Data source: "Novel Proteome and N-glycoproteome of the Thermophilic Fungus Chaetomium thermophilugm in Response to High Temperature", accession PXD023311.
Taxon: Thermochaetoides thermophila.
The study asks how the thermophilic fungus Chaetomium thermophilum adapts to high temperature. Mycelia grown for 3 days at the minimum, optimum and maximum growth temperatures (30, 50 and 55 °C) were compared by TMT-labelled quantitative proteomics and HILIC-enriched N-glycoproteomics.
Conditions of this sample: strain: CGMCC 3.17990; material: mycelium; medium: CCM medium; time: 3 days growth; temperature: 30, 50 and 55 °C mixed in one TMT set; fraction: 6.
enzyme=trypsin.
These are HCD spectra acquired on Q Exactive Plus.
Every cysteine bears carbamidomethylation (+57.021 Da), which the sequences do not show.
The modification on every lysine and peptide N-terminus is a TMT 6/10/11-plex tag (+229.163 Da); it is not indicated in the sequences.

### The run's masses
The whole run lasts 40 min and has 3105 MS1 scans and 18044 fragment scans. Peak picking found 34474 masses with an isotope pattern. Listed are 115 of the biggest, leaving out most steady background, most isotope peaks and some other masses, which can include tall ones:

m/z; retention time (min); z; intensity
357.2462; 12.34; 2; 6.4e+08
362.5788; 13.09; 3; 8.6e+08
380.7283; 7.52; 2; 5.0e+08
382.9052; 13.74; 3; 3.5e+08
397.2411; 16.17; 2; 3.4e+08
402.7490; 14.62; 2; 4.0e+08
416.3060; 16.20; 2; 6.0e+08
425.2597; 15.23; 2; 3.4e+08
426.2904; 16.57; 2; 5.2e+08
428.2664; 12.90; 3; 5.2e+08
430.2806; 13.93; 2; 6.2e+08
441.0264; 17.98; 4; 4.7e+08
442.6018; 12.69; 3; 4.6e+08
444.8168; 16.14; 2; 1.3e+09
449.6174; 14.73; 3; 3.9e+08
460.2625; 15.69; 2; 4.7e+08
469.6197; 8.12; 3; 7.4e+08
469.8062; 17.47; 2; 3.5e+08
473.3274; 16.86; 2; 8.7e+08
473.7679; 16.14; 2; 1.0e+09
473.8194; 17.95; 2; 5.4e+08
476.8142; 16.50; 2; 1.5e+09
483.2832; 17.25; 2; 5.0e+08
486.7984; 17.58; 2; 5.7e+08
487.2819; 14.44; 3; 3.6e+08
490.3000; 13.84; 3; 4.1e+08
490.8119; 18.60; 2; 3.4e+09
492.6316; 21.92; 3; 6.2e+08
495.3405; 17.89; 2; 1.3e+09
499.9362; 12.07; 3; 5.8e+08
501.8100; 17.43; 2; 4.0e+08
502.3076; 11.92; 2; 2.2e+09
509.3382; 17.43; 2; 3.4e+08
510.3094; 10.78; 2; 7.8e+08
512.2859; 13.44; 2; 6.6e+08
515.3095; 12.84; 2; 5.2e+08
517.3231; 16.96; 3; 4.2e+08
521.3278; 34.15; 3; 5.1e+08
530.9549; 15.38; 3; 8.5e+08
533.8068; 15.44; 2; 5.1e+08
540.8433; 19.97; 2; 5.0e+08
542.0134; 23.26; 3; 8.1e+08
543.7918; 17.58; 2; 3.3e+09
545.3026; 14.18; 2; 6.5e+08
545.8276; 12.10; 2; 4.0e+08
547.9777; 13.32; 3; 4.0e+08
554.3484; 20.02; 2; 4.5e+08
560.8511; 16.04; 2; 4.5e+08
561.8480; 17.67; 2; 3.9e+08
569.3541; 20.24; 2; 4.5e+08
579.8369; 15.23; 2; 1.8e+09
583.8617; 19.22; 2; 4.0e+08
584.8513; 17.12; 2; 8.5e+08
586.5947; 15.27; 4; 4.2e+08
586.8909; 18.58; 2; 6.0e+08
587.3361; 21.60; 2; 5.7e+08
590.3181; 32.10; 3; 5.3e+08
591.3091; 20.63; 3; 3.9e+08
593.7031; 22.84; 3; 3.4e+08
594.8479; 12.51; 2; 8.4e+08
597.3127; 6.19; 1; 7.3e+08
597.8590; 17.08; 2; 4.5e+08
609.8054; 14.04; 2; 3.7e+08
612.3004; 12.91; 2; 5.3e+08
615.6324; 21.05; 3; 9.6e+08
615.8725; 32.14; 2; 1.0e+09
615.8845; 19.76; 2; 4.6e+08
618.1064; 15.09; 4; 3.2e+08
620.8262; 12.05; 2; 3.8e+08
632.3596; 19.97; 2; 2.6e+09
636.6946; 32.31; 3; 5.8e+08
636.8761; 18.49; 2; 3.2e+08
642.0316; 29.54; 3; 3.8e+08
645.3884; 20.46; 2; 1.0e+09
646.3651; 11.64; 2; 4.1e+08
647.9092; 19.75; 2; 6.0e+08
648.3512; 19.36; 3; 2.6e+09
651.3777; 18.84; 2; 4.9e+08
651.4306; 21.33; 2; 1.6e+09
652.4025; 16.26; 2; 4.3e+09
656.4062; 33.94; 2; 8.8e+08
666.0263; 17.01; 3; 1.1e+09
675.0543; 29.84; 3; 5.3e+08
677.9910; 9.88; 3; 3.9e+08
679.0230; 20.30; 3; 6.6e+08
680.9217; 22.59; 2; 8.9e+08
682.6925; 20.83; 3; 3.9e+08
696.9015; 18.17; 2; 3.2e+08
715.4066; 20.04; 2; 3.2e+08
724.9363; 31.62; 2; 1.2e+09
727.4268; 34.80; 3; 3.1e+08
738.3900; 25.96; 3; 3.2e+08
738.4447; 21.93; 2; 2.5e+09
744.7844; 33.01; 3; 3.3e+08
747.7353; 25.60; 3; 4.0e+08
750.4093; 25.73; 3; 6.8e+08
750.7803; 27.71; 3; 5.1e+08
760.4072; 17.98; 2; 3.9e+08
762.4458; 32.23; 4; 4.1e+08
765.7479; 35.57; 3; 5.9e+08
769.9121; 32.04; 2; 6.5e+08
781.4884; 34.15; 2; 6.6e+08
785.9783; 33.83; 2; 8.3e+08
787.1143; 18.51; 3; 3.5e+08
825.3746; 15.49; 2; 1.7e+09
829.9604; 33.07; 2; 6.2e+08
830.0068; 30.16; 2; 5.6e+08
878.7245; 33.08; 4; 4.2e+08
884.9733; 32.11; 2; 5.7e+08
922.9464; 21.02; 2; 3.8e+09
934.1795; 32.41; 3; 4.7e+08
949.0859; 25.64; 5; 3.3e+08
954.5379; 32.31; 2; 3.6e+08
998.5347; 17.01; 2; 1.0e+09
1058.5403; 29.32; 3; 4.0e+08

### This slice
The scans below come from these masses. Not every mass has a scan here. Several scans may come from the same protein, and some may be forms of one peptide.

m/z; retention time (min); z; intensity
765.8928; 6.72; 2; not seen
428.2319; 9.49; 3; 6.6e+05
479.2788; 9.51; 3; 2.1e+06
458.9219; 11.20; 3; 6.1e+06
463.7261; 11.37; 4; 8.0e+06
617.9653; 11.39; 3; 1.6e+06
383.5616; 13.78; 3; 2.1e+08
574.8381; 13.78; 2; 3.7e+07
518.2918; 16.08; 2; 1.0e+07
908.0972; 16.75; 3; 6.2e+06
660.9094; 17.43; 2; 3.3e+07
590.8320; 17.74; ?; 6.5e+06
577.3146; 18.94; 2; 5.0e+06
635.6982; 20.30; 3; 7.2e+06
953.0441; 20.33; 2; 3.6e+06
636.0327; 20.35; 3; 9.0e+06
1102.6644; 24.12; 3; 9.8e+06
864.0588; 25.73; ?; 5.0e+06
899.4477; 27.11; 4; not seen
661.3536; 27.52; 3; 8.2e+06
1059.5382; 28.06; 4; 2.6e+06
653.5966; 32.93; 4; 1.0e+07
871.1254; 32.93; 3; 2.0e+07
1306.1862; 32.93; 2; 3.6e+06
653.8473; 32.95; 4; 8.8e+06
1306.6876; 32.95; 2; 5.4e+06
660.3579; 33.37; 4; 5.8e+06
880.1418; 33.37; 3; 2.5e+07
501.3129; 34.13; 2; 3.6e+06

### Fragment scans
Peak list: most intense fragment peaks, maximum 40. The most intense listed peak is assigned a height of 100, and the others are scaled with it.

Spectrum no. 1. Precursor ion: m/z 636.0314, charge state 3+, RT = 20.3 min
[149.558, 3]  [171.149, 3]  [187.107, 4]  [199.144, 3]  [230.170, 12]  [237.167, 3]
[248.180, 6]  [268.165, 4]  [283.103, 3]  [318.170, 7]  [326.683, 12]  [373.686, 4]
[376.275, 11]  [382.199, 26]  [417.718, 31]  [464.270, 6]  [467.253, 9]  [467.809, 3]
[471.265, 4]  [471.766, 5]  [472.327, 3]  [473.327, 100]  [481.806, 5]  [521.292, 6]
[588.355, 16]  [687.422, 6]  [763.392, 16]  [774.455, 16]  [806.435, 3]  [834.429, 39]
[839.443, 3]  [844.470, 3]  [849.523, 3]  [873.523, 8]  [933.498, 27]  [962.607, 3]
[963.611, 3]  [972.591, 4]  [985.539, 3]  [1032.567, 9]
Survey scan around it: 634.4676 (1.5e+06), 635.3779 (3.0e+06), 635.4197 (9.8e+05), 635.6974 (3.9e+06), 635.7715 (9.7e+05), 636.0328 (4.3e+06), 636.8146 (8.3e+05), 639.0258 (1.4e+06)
Sequences that fit:
* AYGNQAVVVSVDPK picked at isotope +1 (99%)
Protein: Imidazole glycerol phosphate synthase hisHF (CTHT_0040360, G0S9Y8, Chaetomium thermophilum)
Ions assigned: 171.149 -> int(VV-CO); 187.107 -> int(VS); 199.144 -> int(VV); 230.170 -> intact tag; 237.167 -> y2^2+; 376.275 -> y1; 464.270 -> b2; 473.327 -> y2; 521.292 -> b3; 588.355 -> y3; 687.422 -> y4; 763.392 -> b5; 774.455 -> y5; 806.435 -> a6; 834.429 -> b6; 873.523 -> y6; 933.498 -> b7; 972.591 -> y7; 1032.567 -> b8

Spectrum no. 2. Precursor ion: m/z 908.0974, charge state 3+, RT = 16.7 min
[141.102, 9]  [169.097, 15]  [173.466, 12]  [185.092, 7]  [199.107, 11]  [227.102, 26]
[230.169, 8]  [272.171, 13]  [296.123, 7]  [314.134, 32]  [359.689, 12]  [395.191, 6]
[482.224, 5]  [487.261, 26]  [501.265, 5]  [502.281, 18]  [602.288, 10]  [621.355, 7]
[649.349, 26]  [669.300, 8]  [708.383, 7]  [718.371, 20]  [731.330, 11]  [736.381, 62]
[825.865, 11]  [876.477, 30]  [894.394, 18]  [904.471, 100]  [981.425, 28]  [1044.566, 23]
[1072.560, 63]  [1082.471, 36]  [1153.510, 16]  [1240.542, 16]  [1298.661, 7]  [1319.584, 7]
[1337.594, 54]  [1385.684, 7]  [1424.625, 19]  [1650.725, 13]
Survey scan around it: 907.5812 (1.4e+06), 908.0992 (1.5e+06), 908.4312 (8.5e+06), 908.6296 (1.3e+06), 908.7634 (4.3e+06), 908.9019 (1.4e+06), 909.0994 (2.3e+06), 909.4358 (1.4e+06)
Sequences that fit:
* SGQFSPAPAPESPSATSYEDSQPR (99%)
Protein: Cholesterol oxidase (CTHT_0027980, G0S7F7, Chaetomium thermophilum)
Ions assigned: 141.102 -> int(PA-CO); 169.097 -> int(PA); 185.092 -> int(SP); 199.107 -> int(PE-CO); 227.102 -> int(PE); 230.169 -> intact tag; 272.171 -> y2; 296.123 -> int(PES-H2O); 314.134 -> int(PES); 395.191 -> int(PAPE); 482.224 -> int(PAPES); 487.261 -> y4; 502.281 -> b3; 602.288 -> y5; 621.355 -> a4; 649.349 -> b4; 669.300 -> y12^2+; 708.383 -> a5; 718.371 -> b5-H2O; 731.330 -> y6; 736.381 -> b5; 825.865 -> y15^2+; 876.477 -> a7; 894.394 -> y7; 904.471 -> b7; 981.425 -> y8; 1044.566 -> a9; 1072.560 -> b9; 1082.471 -> y9; 1153.510 -> y10; 1240.542 -> y11; 1298.661 -> b11; 1319.584 -> y12-H2O; 1337.594 -> y12; 1385.684 -> b12; 1424.625 -> y13; 1650.725 -> y15

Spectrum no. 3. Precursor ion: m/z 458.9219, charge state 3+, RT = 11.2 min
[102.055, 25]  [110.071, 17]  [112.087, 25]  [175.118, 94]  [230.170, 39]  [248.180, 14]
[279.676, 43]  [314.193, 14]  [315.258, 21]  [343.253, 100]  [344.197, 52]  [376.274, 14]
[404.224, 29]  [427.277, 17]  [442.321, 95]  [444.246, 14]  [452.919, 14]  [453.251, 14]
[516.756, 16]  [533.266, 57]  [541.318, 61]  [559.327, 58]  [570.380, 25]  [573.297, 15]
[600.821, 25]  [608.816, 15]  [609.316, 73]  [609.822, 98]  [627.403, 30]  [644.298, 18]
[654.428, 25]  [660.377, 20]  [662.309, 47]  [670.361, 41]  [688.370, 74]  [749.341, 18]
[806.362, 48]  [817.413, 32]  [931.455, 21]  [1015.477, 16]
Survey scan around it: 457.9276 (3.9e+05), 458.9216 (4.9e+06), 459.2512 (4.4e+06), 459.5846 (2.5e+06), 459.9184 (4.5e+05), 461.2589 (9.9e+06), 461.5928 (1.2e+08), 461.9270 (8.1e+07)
Sequences that fit:
* LDTEENIRR (99%)
Protein: Cholesterol oxidase (CTHT_0027980, G0S7F7, Chaetomium thermophilum)
Ions assigned: 102.055 -> immonium E; 112.087 -> immonium R-NH3; 175.118 -> y1; 230.170 -> intact tag; 279.676 -> y4^2+; 314.193 -> y2-NH3; 315.258 -> a1; 343.253 -> b1; 344.197 -> y5^2+; 427.277 -> y3-NH3; 452.919 -> precursor-H2O^3+; 453.251 -> precursor-NH3^3+; 516.756 -> y8^2+; 541.318 -> b3-H2O; 559.327 -> b3; 600.821 -> b8^2+; 660.377 -> a4; 670.361 -> b4-H2O; 688.370 -> b4; 817.413 -> b5; 931.455 -> b6; 1015.477 -> y8-NH3
Further peaks fit a co-eluting peptide: LVQGSEEQTR (3+, m/z 459.25): 404.224 -> y3; 442.321 -> b2; 533.266 -> y4; 570.380 -> b3; 627.403 -> b4; 662.309 -> y5; 749.341 -> y6; 806.362 -> y7

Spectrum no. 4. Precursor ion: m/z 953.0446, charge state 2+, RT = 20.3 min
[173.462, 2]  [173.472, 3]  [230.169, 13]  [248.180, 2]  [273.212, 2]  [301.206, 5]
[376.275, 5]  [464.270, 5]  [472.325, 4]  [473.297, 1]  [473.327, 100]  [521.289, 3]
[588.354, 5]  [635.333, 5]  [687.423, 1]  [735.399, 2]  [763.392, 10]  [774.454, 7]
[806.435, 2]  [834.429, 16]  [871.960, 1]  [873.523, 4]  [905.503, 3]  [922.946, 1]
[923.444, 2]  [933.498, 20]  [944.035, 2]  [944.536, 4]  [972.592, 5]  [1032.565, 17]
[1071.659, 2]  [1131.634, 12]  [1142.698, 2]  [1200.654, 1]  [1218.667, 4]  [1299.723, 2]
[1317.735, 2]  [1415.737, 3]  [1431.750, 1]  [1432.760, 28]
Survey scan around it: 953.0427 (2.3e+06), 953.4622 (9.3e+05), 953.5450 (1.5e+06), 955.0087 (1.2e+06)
Sequences that fit:
* AYGNQAVVVSVDPK (99%)
Protein: Imidazole glycerol phosphate synthase hisHF (CTHT_0040360, G0S9Y8, Chaetomium thermophilum)
Ions assigned: 230.169 -> intact tag; 273.212 -> a1; 301.206 -> b1; 376.275 -> y1; 464.270 -> b2; 473.327 -> y2; 521.289 -> b3; 588.354 -> y3; 635.333 -> b4; 687.423 -> y4; 735.399 -> a5; 763.392 -> b5; 774.454 -> y5; 806.435 -> a6; 834.429 -> b6; 873.523 -> y6; 905.503 -> a7; 933.498 -> b7; 944.035 -> precursor-H2O^2+; 944.536 -> precursor-NH3^2+; 972.592 -> y7; 1032.565 -> b8; 1071.659 -> y8; 1131.634 -> b9; 1142.698 -> y9; 1200.654 -> b10-H2O; 1218.667 -> b10; 1299.723 -> b11-H2O; 1317.735 -> b11; 1415.737 -> b12-NH3; 1432.760 -> b12

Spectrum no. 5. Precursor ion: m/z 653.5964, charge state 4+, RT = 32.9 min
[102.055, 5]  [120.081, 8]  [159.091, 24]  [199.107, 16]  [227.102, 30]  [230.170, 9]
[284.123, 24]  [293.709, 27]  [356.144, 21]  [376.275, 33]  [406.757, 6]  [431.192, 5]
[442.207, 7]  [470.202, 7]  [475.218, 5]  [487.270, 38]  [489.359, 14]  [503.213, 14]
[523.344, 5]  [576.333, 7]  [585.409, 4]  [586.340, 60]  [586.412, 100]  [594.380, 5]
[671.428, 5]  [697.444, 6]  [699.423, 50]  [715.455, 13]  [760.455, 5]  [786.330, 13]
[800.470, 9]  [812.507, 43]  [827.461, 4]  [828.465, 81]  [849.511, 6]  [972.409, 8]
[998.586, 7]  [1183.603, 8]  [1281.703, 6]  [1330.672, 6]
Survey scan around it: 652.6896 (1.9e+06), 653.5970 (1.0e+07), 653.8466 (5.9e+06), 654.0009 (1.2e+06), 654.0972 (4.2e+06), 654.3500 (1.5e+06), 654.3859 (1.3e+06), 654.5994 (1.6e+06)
Sequences that fit:
* AADVLEPEEFPADWPEPLK (99%)
Protein: Cholesterol oxidase (CTHT_0027980, G0S7F7, Chaetomium thermophilum)
Ions assigned: 102.055 -> immonium E; 120.081 -> immonium F; 159.091 -> immonium W; 199.107 -> int(EP-CO); 227.102 -> int(EP); 230.170 -> intact tag; 284.123 -> int(PAD); 293.709 -> y3^2+; 356.144 -> int(EPE); 376.275 -> y1; 406.757 -> y5^2+; 431.192 -> int(FPAD); 470.202 -> int(PADW); 487.270 -> b3; 489.359 -> y2; 503.213 -> int(PEEF); 586.340 -> b4; 586.412 -> y3; 671.428 -> a5; 697.444 -> y4-H2O; 699.423 -> b5; 715.455 -> y4; 800.470 -> a6; 812.507 -> y5; 828.465 -> b6; 998.586 -> y6; 1183.603 -> b9; 1281.703 -> y9; 1330.672 -> b10

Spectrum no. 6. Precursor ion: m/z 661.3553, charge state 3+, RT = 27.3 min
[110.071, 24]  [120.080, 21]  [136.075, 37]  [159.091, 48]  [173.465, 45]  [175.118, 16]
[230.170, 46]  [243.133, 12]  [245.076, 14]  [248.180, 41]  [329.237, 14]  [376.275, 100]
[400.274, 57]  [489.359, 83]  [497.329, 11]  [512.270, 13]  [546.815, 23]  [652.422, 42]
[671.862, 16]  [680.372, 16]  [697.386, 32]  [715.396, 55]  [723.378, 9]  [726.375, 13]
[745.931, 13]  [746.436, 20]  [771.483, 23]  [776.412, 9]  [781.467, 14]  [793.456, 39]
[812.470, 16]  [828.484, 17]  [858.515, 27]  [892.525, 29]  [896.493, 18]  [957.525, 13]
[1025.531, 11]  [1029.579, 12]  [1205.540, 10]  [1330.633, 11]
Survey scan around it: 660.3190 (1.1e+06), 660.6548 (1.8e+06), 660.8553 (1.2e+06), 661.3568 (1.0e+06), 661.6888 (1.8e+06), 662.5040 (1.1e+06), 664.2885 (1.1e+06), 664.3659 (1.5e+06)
Sequences that fit:
* VAPW(+31.99)LEEDEYLK (90%)
Protein: SGNH hydrolase-type esterase domain-containing protein (CTHT_0024070, G0S548, Chaetomium thermophilum)
Ions assigned: 136.075 -> immonium Y; 159.091 -> immonium W; 230.170 -> intact tag; 243.133 -> int(LE); 245.076 -> int(ED); 329.237 -> b1; 376.275 -> y1; 400.274 -> b2; 489.359 -> y2; 497.329 -> b3; 652.422 -> y3; 697.386 -> b4-H2O; 715.396 -> b4; 781.467 -> y4; 828.484 -> b5; 896.493 -> y5; 957.525 -> b6; 1025.531 -> y6; 1330.633 -> b9

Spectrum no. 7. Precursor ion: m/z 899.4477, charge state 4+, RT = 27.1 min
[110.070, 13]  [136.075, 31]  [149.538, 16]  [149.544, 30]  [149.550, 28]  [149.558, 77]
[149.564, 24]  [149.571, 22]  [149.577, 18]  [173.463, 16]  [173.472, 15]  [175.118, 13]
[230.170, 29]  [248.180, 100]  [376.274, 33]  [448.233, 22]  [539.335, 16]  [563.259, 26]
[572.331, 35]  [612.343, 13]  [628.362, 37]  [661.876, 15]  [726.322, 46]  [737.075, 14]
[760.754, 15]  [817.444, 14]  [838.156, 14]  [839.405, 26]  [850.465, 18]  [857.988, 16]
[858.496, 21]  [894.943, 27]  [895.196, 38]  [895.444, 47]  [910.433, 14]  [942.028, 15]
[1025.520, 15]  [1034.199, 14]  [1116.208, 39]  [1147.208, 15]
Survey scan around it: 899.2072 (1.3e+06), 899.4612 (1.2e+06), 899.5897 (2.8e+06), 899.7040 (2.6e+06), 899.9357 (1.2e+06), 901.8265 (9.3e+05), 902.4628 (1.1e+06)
Sequences that fit: none found

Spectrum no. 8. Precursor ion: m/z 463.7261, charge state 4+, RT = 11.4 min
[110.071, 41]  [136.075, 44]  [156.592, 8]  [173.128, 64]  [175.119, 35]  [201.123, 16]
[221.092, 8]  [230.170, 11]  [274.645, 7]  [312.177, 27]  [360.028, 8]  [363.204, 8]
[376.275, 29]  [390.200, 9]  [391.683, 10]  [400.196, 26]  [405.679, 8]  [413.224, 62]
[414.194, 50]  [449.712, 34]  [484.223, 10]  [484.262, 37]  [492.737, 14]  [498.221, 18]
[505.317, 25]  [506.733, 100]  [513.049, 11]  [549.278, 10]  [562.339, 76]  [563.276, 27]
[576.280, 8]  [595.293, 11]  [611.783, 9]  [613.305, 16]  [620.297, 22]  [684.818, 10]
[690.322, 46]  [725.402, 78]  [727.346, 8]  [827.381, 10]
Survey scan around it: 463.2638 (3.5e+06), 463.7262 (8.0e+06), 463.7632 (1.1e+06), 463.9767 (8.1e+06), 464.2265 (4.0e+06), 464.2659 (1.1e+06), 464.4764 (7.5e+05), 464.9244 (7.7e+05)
Sequences that fit:
* CWNHANLNEATHR (99%)
Protein: Cholesterol oxidase (CTHT_0027980, G0S7F7, Chaetomium thermophilum)
Ions assigned: 110.071 -> immonium H; 156.592 -> y2^2+; 175.119 -> y1; 230.170 -> intact tag; 312.177 -> y2; 390.200 -> b1; 405.679 -> b4-NH3^2+; 413.224 -> y3; 414.194 -> b4^2+; 449.712 -> b5^2+; 484.262 -> y4; 498.221 -> b6-NH3^2+; 506.733 -> b6^2+; 563.276 -> b7^2+; 576.280 -> b2; 595.293 -> y5-H2O; 611.783 -> b8-NH3^2+; 613.305 -> y5; 620.297 -> b8^2+; 684.818 -> b9^2+; 690.322 -> b3; 727.346 -> y6; 827.381 -> b4

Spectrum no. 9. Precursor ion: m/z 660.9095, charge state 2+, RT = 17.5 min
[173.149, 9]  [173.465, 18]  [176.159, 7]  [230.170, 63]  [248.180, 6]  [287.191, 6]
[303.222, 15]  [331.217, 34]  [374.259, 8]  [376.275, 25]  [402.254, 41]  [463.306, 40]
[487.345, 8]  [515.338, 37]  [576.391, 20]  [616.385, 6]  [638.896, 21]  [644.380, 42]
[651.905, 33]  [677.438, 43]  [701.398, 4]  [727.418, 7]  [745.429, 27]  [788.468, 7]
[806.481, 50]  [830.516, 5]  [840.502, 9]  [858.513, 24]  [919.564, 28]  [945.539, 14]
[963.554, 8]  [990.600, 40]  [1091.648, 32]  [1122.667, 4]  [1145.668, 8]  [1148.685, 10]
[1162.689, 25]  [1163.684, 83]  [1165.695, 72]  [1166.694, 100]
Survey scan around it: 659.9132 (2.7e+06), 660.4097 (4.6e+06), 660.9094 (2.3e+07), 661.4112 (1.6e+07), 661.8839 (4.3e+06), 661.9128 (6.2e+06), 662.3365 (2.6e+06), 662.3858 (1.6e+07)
Sequences that fit:
* TAIETISK (99%)
Protein: Imidazole glycerol phosphate synthase hisHF (CTHT_0040360, G0S9Y8, Chaetomium thermophilum)
Ions assigned: 230.170 -> intact tag; 303.222 -> a1; 331.217 -> b1; 374.259 -> a2; 376.275 -> y1; 402.254 -> b2; 463.306 -> y2; 487.345 -> a3; 515.338 -> b3; 576.391 -> y3; 616.385 -> a4; 644.380 -> b4; 651.905 -> precursor-H2O^2+; 677.438 -> y4; 727.418 -> b5-H2O; 745.429 -> b5; 788.468 -> y5-H2O; 806.481 -> y5; 830.516 -> a6; 840.502 -> b6-H2O; 858.513 -> b6; 919.564 -> y6; 945.539 -> b7; 990.600 -> y7

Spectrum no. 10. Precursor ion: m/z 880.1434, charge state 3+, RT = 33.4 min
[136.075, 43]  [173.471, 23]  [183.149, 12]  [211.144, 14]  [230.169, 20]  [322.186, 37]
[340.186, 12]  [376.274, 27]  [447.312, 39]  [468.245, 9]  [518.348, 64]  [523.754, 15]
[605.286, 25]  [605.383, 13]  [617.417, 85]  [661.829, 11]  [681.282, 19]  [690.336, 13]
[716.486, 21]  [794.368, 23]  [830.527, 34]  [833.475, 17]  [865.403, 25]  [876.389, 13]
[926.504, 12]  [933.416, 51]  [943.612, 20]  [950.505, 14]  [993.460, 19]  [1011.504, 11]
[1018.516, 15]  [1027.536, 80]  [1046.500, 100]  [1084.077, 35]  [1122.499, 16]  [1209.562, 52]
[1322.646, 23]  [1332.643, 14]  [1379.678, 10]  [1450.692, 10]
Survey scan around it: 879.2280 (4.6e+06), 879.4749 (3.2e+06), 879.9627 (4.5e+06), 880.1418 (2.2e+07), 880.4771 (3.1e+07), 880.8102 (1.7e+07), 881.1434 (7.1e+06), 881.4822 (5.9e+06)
Sequences that fit:
* CLDEEGLYLGASSALNVVAAK (99%)
Protein: Cysteine synthase 1 (CTHT_0069910, G0SHG2, Chaetomium thermophilum)
Ions assigned: 136.075 -> immonium Y; 230.169 -> intact tag; 376.274 -> y1; 447.312 -> y2; 518.348 -> y3; 617.417 -> y4; 716.486 -> y5; 830.527 -> y6; 876.389 -> b5; 933.416 -> b6; 943.612 -> y7; 1046.500 -> b7; 1209.562 -> b8; 1322.646 -> b9; 1379.678 -> b10; 1450.692 -> b11

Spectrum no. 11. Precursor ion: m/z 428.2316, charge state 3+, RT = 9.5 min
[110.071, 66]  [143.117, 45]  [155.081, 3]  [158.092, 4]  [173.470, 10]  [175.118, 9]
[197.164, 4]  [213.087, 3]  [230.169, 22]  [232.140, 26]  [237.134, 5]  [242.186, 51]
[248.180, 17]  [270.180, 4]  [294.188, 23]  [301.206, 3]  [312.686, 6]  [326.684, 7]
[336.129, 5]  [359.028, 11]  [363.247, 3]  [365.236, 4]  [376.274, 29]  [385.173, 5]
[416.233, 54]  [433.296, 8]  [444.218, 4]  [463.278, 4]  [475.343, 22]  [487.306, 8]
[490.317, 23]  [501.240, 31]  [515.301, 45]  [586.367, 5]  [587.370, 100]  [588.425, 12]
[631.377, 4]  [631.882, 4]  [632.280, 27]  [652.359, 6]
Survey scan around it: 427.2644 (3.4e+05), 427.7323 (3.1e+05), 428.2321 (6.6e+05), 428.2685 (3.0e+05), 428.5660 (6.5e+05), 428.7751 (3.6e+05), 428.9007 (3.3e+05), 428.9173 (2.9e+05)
Sequences that fit: unknown

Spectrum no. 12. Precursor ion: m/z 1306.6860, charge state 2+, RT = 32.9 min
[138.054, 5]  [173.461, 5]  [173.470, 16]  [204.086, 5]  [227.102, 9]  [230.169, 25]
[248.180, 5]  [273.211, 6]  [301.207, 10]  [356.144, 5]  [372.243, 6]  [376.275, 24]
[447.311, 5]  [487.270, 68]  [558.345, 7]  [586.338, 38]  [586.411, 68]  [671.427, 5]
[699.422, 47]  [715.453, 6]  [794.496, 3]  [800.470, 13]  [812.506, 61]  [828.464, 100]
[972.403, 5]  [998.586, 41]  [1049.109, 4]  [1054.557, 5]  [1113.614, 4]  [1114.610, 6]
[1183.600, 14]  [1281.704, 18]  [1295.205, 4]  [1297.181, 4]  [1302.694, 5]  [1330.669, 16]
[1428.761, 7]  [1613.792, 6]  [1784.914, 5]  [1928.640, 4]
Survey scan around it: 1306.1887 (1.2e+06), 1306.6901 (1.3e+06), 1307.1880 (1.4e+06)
Sequences that fit:
* AADVLEPEEFPADWPEPLK picked at isotope +1 (99%)
Protein: Cholesterol oxidase (CTHT_0027980, G0S7F7, Chaetomium thermophilum)
Ions assigned: 227.102 -> int(EP); 230.169 -> intact tag; 273.211 -> a1; 301.207 -> b1; 356.144 -> int(EPE); 372.243 -> b2; 376.275 -> y1; 487.270 -> b3; 558.345 -> a4; 586.338 -> b4; 586.411 -> y3; 671.427 -> a5; 699.422 -> b5; 715.453 -> y4; 794.496 -> y5-H2O; 800.470 -> a6; 812.506 -> y5; 828.464 -> b6; 998.586 -> y6; 1054.557 -> b8; 1113.614 -> y7; 1114.610 -> y7 M+1; 1183.600 -> b9; 1281.704 -> y9; 1297.181 -> precursor-H2O^2+; 1330.669 -> b10; 1428.761 -> y10; 1613.792 -> b13

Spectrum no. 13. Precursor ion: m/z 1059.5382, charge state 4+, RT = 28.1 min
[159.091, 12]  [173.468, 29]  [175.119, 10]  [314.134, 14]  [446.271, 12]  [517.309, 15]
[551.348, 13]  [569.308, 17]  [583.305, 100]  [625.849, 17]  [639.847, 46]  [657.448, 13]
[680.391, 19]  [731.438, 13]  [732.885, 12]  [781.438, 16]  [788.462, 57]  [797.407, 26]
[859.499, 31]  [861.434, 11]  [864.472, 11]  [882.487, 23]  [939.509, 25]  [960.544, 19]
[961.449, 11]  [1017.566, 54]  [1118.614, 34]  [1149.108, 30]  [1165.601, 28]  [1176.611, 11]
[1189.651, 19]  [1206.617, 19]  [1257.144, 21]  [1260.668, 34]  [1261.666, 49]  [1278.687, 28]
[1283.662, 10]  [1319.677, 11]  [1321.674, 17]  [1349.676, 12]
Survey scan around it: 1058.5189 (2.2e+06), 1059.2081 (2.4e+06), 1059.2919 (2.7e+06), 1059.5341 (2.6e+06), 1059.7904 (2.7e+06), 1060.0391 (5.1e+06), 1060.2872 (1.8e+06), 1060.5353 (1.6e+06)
Sequences that fit:
* AHIETTGPEIWEQTN(+0.98)GKVDAFTCATGTAGTLAGITR picked at isotope +1 (90%)
Protein: Cysteine synthase 1 (CTHT_0069910, G0SHG2, Chaetomium thermophilum)
Ions assigned: 159.091 -> immonium W; 175.119 -> y1; 446.271 -> y4; 517.309 -> y5; 551.348 -> b3; 583.305 -> b9^2+; 639.847 -> b10^2+; 680.391 -> b4; 731.438 -> y7; 732.885 -> b11^2+; 781.438 -> b5; 788.462 -> y8; 797.407 -> b12^2+; 859.499 -> y9; 861.434 -> b13^2+; 864.472 -> b6-H2O; 882.487 -> b6; 939.509 -> b7; 960.544 -> y10; 1017.566 -> y11; 1118.614 -> y12; 1149.108 -> y21^2+; 1165.601 -> b9; 1176.611 -> b17^2+; 1189.651 -> y13; 1206.617 -> y22^2+; 1257.144 -> y23^2+; 1260.668 -> b10-H2O; 1261.666 -> b10-H2O M+1; 1278.687 -> b10; 1283.662 -> b19^2+; 1349.676 -> y14

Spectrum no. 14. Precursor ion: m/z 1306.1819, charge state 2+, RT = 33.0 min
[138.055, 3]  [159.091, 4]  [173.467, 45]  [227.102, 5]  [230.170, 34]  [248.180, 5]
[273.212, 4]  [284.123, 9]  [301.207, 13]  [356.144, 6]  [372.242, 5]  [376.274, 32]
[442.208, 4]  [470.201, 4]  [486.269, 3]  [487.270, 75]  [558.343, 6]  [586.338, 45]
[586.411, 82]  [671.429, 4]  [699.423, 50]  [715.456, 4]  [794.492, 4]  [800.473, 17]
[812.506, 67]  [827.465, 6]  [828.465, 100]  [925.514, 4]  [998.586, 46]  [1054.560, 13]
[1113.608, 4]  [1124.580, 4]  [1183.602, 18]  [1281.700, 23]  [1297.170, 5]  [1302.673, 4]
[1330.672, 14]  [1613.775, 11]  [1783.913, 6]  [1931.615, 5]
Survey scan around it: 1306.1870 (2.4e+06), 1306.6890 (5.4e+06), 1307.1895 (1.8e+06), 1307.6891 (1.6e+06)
Same neutral mass as scan 5, in a different charge state and at about the same time. Shared peaks include that scan's b9, b10, y1, y3, y4, y5, y6 and y9.
Sequences that fit:
* AADVLEPEEFPADWPEPLK (99%)
Protein: Cholesterol oxidase (CTHT_0027980, G0S7F7, Chaetomium thermophilum)
Ions assigned: 159.091 -> immonium W; 227.102 -> int(EP); 230.170 -> intact tag; 273.212 -> a1; 284.123 -> int(PAD); 301.207 -> b1; 356.144 -> int(EPE); 372.242 -> b2; 376.274 -> y1; 470.201 -> int(PADW); 487.270 -> b3; 558.343 -> a4; 586.338 -> b4; 586.411 -> y3; 671.429 -> a5; 699.423 -> b5; 715.456 -> y4; 794.492 -> y5-H2O; 800.473 -> a6; 812.506 -> y5; 828.465 -> b6; 925.514 -> b7; 998.586 -> y6; 1054.560 -> b8; 1113.608 -> y7; 1183.602 -> b9; 1281.700 -> y9; 1297.170 -> precursor-H2O^2+; 1302.673 -> a10; 1330.672 -> b10; 1613.775 -> b13; 1783.913 -> y13

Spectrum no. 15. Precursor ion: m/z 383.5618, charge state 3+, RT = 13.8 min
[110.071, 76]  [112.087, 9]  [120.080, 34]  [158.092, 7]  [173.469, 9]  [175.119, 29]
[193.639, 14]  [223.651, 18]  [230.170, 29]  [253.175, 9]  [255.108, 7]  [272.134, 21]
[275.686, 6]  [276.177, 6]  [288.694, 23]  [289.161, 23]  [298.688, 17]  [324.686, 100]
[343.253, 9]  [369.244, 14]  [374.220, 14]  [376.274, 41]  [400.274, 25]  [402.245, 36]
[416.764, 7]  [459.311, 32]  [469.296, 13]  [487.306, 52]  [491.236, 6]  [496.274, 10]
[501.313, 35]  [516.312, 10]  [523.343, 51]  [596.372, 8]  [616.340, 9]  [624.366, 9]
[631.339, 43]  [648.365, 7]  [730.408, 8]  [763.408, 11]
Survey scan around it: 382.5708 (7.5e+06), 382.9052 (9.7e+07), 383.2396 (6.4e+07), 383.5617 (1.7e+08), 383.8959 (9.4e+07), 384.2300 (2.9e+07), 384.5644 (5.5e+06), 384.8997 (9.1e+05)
Sequences that fit:
* RFDVINR (99%)
Protein: SGNH hydrolase-type esterase domain-containing protein (CTHT_0024070, G0S548, Chaetomium thermophilum)
Ions assigned: 112.087 -> immonium R-NH3; 120.080 -> immonium F; 158.092 -> y1-NH3; 175.119 -> y1; 193.639 -> b1^2+; 230.170 -> intact tag; 272.134 -> y2-NH3; 289.161 -> y2; 324.686 -> b3^2+; 374.220 -> b4^2+; 402.245 -> y3; 501.313 -> y4; 516.312 -> b2-NH3; 616.340 -> y5; 631.339 -> b3-NH3; 648.365 -> b3; 730.408 -> b4-NH3; 763.408 -> y6

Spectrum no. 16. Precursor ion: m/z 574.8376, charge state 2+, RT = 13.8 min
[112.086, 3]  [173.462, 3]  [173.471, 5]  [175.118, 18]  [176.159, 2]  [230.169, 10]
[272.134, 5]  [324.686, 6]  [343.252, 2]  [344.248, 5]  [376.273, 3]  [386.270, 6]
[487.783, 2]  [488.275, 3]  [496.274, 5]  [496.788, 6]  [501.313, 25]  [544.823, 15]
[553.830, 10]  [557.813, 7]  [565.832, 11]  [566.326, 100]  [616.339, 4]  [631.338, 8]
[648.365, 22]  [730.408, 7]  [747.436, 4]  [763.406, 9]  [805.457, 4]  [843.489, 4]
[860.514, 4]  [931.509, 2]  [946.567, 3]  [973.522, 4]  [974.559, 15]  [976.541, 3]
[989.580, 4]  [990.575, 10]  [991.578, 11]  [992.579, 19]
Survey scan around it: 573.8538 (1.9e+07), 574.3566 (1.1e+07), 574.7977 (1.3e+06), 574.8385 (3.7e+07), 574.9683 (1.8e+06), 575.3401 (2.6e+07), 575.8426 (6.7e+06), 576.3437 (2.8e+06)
The same neutral mass as scan 15, at another charge and at about the same time. Shared peaks include that scan's b3, y1, y4, y5 and y6.
Sequences that fit:
* RFDVINR (99%)
Protein: SGNH hydrolase-type esterase domain-containing protein (CTHT_0024070, G0S548, Chaetomium thermophilum)
Ions assigned: 112.086 -> immonium R-NH3; 175.118 -> y1; 230.169 -> intact tag; 272.134 -> y2-NH3; 386.270 -> b1; 487.783 -> b6^2+; 501.313 -> y4; 565.832 -> precursor-H2O^2+; 566.326 -> precursor-NH3^2+; 616.339 -> y5; 631.338 -> b3-NH3; 648.365 -> b3; 730.408 -> b4-NH3; 747.436 -> b4; 763.406 -> y6; 843.489 -> b5-NH3; 860.514 -> b5; 946.567 -> a6; 974.559 -> b6

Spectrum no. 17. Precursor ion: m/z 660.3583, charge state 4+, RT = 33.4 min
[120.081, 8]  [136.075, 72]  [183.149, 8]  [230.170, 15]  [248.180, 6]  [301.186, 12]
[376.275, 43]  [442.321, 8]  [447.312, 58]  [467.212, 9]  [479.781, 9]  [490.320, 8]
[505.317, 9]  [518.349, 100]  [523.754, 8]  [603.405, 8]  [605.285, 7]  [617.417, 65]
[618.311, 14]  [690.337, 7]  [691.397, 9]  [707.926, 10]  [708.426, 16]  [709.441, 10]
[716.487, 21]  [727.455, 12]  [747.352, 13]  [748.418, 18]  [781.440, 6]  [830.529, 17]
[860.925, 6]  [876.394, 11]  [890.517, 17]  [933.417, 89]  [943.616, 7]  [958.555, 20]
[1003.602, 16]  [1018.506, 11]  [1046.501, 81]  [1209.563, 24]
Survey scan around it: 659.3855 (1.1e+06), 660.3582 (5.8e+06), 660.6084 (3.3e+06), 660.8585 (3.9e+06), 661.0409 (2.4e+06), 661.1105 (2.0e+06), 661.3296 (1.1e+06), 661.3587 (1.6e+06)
Same neutral mass as scan 10, in a different charge state and at about the same time. Shared peaks include that scan's b8, y1, y2, y3, y4, y5, y6 and y7.
Sequences that fit:
* CLDEEGLYLGASSALNVVAAK (99%)
Protein: Cysteine synthase 1 (CTHT_0069910, G0SHG2, Chaetomium thermophilum)
Ions assigned: 136.075 -> immonium Y; 230.170 -> intact tag; 376.275 -> y1; 447.312 -> y2; 518.349 -> y3; 617.417 -> y4; 618.311 -> b3; 716.487 -> y5; 747.352 -> b4; 830.529 -> y6; 876.394 -> b5; 933.417 -> b6; 943.616 -> y7; 1018.506 -> a7; 1046.501 -> b7; 1209.563 -> b8

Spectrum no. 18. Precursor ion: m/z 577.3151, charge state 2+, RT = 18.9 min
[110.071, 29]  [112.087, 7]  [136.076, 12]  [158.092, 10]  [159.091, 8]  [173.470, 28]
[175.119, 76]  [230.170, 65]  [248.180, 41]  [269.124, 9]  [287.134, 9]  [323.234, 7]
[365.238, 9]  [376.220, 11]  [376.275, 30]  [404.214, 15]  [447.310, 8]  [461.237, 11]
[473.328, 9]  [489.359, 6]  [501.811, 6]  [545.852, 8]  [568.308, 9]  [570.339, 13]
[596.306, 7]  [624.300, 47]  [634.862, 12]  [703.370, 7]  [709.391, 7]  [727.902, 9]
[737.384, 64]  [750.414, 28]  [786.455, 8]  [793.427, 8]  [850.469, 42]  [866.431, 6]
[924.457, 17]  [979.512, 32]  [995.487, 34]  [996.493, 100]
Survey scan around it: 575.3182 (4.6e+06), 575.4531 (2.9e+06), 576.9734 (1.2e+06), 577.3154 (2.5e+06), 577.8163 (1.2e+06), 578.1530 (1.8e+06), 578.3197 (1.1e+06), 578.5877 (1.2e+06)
Sequences that fit:
* ACLEYIR (95%)
Protein: Cholesterol oxidase (CTHT_0027980, G0S7F7, Chaetomium thermophilum)
Ions assigned: 112.087 -> immonium R-NH3; 136.076 -> immonium Y; 158.092 -> y1-NH3; 175.119 -> y1; 230.170 -> intact tag; 461.237 -> b2; 568.308 -> precursor-H2O^2+; 703.370 -> b4; 866.431 -> b5; 979.512 -> b6

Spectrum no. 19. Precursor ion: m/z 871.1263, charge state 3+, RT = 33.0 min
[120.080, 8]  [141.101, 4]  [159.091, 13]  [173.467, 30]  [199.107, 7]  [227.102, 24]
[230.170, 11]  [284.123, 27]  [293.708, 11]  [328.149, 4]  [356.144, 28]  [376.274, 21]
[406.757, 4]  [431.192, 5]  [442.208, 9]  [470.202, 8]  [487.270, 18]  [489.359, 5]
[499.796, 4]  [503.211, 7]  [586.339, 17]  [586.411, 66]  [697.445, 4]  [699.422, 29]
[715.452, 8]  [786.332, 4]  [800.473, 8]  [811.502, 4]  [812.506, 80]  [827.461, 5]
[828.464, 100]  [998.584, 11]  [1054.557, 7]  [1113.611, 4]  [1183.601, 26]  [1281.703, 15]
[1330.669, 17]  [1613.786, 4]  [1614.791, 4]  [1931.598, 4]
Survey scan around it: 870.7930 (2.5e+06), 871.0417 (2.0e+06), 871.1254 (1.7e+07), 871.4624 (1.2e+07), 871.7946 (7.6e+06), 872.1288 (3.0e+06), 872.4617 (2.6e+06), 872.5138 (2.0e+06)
Same neutral mass as scan 5, at another charge and at about the same time. Shared peaks include that scan's y2, y3, y3^2+, y4, y5, y5^2+, y6 and y9.
Sequences that fit:
* AADVLEPEEFPADWPEPLK (99%)
Protein: Cholesterol oxidase (CTHT_0027980, G0S7F7, Chaetomium thermophilum)
Ions assigned: 120.080 -> immonium F; 159.091 -> immonium W; 199.107 -> int(EP-CO); 227.102 -> int(EP); 230.170 -> intact tag; 284.123 -> int(PAD); 293.708 -> y3^2+; 356.144 -> int(EPE); 376.274 -> y1; 406.757 -> y5^2+; 431.192 -> int(FPAD); 470.202 -> int(PADW); 487.270 -> b3; 489.359 -> y2; 499.796 -> y6^2+; 503.211 -> int(PEEF); 586.339 -> b4; 586.411 -> y3; 697.445 -> y4-H2O; 699.422 -> b5; 715.452 -> y4; 800.473 -> a6; 812.506 -> y5; 828.464 -> b6; 998.584 -> y6; 1054.557 -> b8; 1113.611 -> y7; 1183.601 -> b9; 1281.703 -> y9; 1330.669 -> b10; 1613.786 -> b13; 1614.791 -> b13 M+1

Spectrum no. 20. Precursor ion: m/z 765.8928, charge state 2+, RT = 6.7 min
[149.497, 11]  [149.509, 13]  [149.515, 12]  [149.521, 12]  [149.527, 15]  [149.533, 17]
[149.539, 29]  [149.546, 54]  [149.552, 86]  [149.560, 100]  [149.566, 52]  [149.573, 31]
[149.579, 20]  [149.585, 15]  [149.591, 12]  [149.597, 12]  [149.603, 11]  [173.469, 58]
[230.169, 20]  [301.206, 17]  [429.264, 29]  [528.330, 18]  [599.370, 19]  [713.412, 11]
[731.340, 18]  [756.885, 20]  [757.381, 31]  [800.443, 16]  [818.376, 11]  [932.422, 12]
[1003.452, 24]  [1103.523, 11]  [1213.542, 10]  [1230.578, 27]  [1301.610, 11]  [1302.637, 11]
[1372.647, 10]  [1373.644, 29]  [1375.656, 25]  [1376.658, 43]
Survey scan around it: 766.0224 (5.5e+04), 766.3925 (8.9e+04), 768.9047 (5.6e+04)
Sequences that fit:
* AQVANSPNSSGGGR (90%)
Protein: Swiss Army Knife RNA repair protein HAD domain-containing protein (CTHT_0048850, G0SB46, Chaetomium thermophilum)
Ions assigned: 230.169 -> intact tag; 301.206 -> b1; 429.264 -> b2; 528.330 -> b3; 599.370 -> b4; 713.412 -> b5; 731.340 -> y8; 756.885 -> precursor-H2O^2+; 757.381 -> precursor-NH3^2+; 800.443 -> b6; 818.376 -> y9; 932.422 -> y10; 1003.452 -> y11; 1213.542 -> y13-NH3; 1230.578 -> y13

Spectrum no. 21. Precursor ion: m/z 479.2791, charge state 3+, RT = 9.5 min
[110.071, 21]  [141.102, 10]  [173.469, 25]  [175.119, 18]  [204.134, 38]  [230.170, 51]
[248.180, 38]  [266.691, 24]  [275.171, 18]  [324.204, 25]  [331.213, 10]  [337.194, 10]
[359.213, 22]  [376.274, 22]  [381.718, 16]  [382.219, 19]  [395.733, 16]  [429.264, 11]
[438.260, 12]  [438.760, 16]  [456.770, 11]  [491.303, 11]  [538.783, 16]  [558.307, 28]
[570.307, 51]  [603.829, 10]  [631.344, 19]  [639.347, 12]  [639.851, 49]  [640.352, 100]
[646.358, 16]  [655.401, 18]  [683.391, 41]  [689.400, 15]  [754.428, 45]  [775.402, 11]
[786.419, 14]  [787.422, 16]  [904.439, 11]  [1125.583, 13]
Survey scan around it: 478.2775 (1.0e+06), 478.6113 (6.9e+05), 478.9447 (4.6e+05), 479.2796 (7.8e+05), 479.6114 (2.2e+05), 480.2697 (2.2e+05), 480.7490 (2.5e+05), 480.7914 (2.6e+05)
Sequences that fit:
* SLSEEEKR (90%)
Protein: Uncharacterized protein (CTHT_0009020, G0S075, Chaetomium thermophilum)
Ions assigned: 175.119 -> y1; 230.170 -> intact tag; 266.691 -> y2^2+; 331.213 -> y3^2+; 395.733 -> y4^2+; 646.358 -> b4; 775.402 -> b5; 904.439 -> b6

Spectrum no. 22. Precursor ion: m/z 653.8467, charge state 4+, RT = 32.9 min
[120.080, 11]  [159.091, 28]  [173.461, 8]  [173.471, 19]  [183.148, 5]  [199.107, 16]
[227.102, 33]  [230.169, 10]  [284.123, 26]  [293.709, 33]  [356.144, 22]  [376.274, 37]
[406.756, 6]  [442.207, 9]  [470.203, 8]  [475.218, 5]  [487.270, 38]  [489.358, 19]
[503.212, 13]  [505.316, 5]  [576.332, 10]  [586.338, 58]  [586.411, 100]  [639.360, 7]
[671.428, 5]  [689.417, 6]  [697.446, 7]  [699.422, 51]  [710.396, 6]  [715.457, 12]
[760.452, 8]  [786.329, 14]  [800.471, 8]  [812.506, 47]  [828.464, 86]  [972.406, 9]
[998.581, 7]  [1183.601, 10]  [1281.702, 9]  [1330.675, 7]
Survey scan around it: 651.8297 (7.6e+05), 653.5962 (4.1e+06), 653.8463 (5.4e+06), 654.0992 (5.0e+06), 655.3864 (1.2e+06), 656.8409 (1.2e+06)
Sequences that fit:
* AADVLEPEEFPADWPEPLK picked at isotope +1 (99%)
Protein: Cholesterol oxidase (CTHT_0027980, G0S7F7, Chaetomium thermophilum)
Ions assigned: 120.080 -> immonium F; 159.091 -> immonium W; 199.107 -> int(EP-CO); 227.102 -> int(EP); 230.169 -> intact tag; 284.123 -> int(PAD); 293.709 -> y3^2+; 356.144 -> int(EPE); 376.274 -> y1; 406.756 -> y5^2+; 470.203 -> int(PADW); 487.270 -> b3; 489.358 -> y2; 503.212 -> int(PEEF); 586.338 -> b4; 586.411 -> y3; 671.428 -> a5; 697.446 -> y4-H2O; 699.422 -> b5; 715.457 -> y4; 800.471 -> a6; 812.506 -> y5; 828.464 -> b6; 998.581 -> y6; 1183.601 -> b9; 1281.702 -> y9; 1330.675 -> b10

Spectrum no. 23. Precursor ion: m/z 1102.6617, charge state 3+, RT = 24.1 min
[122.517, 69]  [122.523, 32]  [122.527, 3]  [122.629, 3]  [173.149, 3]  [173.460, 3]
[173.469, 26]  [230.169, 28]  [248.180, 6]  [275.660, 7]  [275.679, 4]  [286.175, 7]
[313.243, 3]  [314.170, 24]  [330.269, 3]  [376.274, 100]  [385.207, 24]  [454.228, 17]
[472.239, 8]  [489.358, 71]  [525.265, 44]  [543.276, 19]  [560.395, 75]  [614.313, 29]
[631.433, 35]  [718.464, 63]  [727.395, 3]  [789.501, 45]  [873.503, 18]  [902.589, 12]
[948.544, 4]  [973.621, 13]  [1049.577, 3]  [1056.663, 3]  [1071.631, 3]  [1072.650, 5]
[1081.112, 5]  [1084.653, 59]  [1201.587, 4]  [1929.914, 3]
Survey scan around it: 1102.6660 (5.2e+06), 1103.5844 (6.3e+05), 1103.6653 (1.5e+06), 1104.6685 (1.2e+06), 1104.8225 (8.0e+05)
Sequences that fit: unassigned

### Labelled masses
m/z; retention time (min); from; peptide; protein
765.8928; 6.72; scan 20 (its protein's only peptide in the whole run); AQVANSPNSSGGGR; Swiss Army Knife RNA repair protein HAD domain-containing protein (G0SB46) (rests on one peptide)
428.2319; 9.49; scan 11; no label; -
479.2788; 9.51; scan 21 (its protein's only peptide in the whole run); SLSEEEKR; Uncharacterized protein (G0S075) (rests on one peptide)
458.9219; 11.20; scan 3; LDTEENIRR; Cholesterol oxidase (G0S7F7)
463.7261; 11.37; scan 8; CWNHANLNEATHR; Cholesterol oxidase (G0S7F7)
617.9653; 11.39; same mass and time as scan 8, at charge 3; CWNHANLNEATHR; Cholesterol oxidase (G0S7F7)
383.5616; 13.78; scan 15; RFDVINR; SGNH hydrolase-type esterase domain-containing protein (G0S548)
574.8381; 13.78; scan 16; RFDVINR; SGNH hydrolase-type esterase domain-containing protein (G0S548)
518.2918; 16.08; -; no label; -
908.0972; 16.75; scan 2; SGQFSPAPAPESPSATSYEDSQPR; Cholesterol oxidase (G0S7F7)
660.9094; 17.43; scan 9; TAIETISK; Imidazole glycerol phosphate synthase hisHF (G0S9Y8)
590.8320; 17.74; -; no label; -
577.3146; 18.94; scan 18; ACLEYIR; Cholesterol oxidase (G0S7F7)
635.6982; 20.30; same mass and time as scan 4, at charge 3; AYGNQAVVVSVDPK; Imidazole glycerol phosphate synthase hisHF (G0S9Y8)
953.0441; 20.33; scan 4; AYGNQAVVVSVDPK; Imidazole glycerol phosphate synthase hisHF (G0S9Y8)
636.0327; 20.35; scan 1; AYGNQAVVVSVDPK picked at isotope +1; Imidazole glycerol phosphate synthase hisHF (G0S9Y8)
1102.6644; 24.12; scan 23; no label; -
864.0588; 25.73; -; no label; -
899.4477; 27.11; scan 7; no label; -
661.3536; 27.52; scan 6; VAPW(+31.99)LEEDEYLK; SGNH hydrolase-type esterase domain-containing protein (G0S548)
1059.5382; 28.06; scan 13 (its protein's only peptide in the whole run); AHIETTGPEIWEQTN(+0.98)GKVDAFTCATGTAGTLAGITR picked at isotope +1; Cysteine synthase 1 (G0SHG2) (rests on one peptide)
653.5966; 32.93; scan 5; AADVLEPEEFPADWPEPLK; Cholesterol oxidase (G0S7F7)
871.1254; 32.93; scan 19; AADVLEPEEFPADWPEPLK; Cholesterol oxidase (G0S7F7)
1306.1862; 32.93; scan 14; AADVLEPEEFPADWPEPLK; Cholesterol oxidase (G0S7F7)
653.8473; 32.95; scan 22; AADVLEPEEFPADWPEPLK picked at isotope +1; Cholesterol oxidase (G0S7F7)
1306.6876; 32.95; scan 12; AADVLEPEEFPADWPEPLK picked at isotope +1; Cholesterol oxidase (G0S7F7)
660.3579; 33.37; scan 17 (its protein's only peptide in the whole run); CLDEEGLYLGASSALNVVAAK; Cysteine synthase 1 (G0SHG2) (rests on one peptide)
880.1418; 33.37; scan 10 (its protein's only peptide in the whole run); CLDEEGLYLGASSALNVVAAK; Cysteine synthase 1 (G0SHG2) (rests on one peptide)
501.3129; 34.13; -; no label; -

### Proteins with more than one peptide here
- Scans 1, 4 and 9: 2 peptides of Imidazole glycerol phosphate synthase hisHF (CTHT_0040360, G0S9Y8, Chaetomium thermophilum). These scans cover residues 383-404 of its 552 residues.
- Scans 2, 3, 5, 8, 12, 14, 18, 19 and 22: 5 peptides of Cholesterol oxidase (CTHT_0027980, G0S7F7, Chaetomium thermophilum). These scans cover residues 67-90, 253-271, 1077-1083, 1209-1221 and 1258-1266 of its 1364 residues.
- Scans 6, 15 and 16: 2 peptides of SGNH hydrolase-type esterase domain-containing protein (CTHT_0024070, G0S548, Chaetomium thermophilum). These scans cover residues 39-45 and 257-268 of its 272 residues.
- Scans 10, 13 and 17: 2 peptides of Cysteine synthase 1 (CTHT_0069910, G0SHG2, Chaetomium thermophilum). These scans cover residues 189-224 and 302-322 of its 375 residues.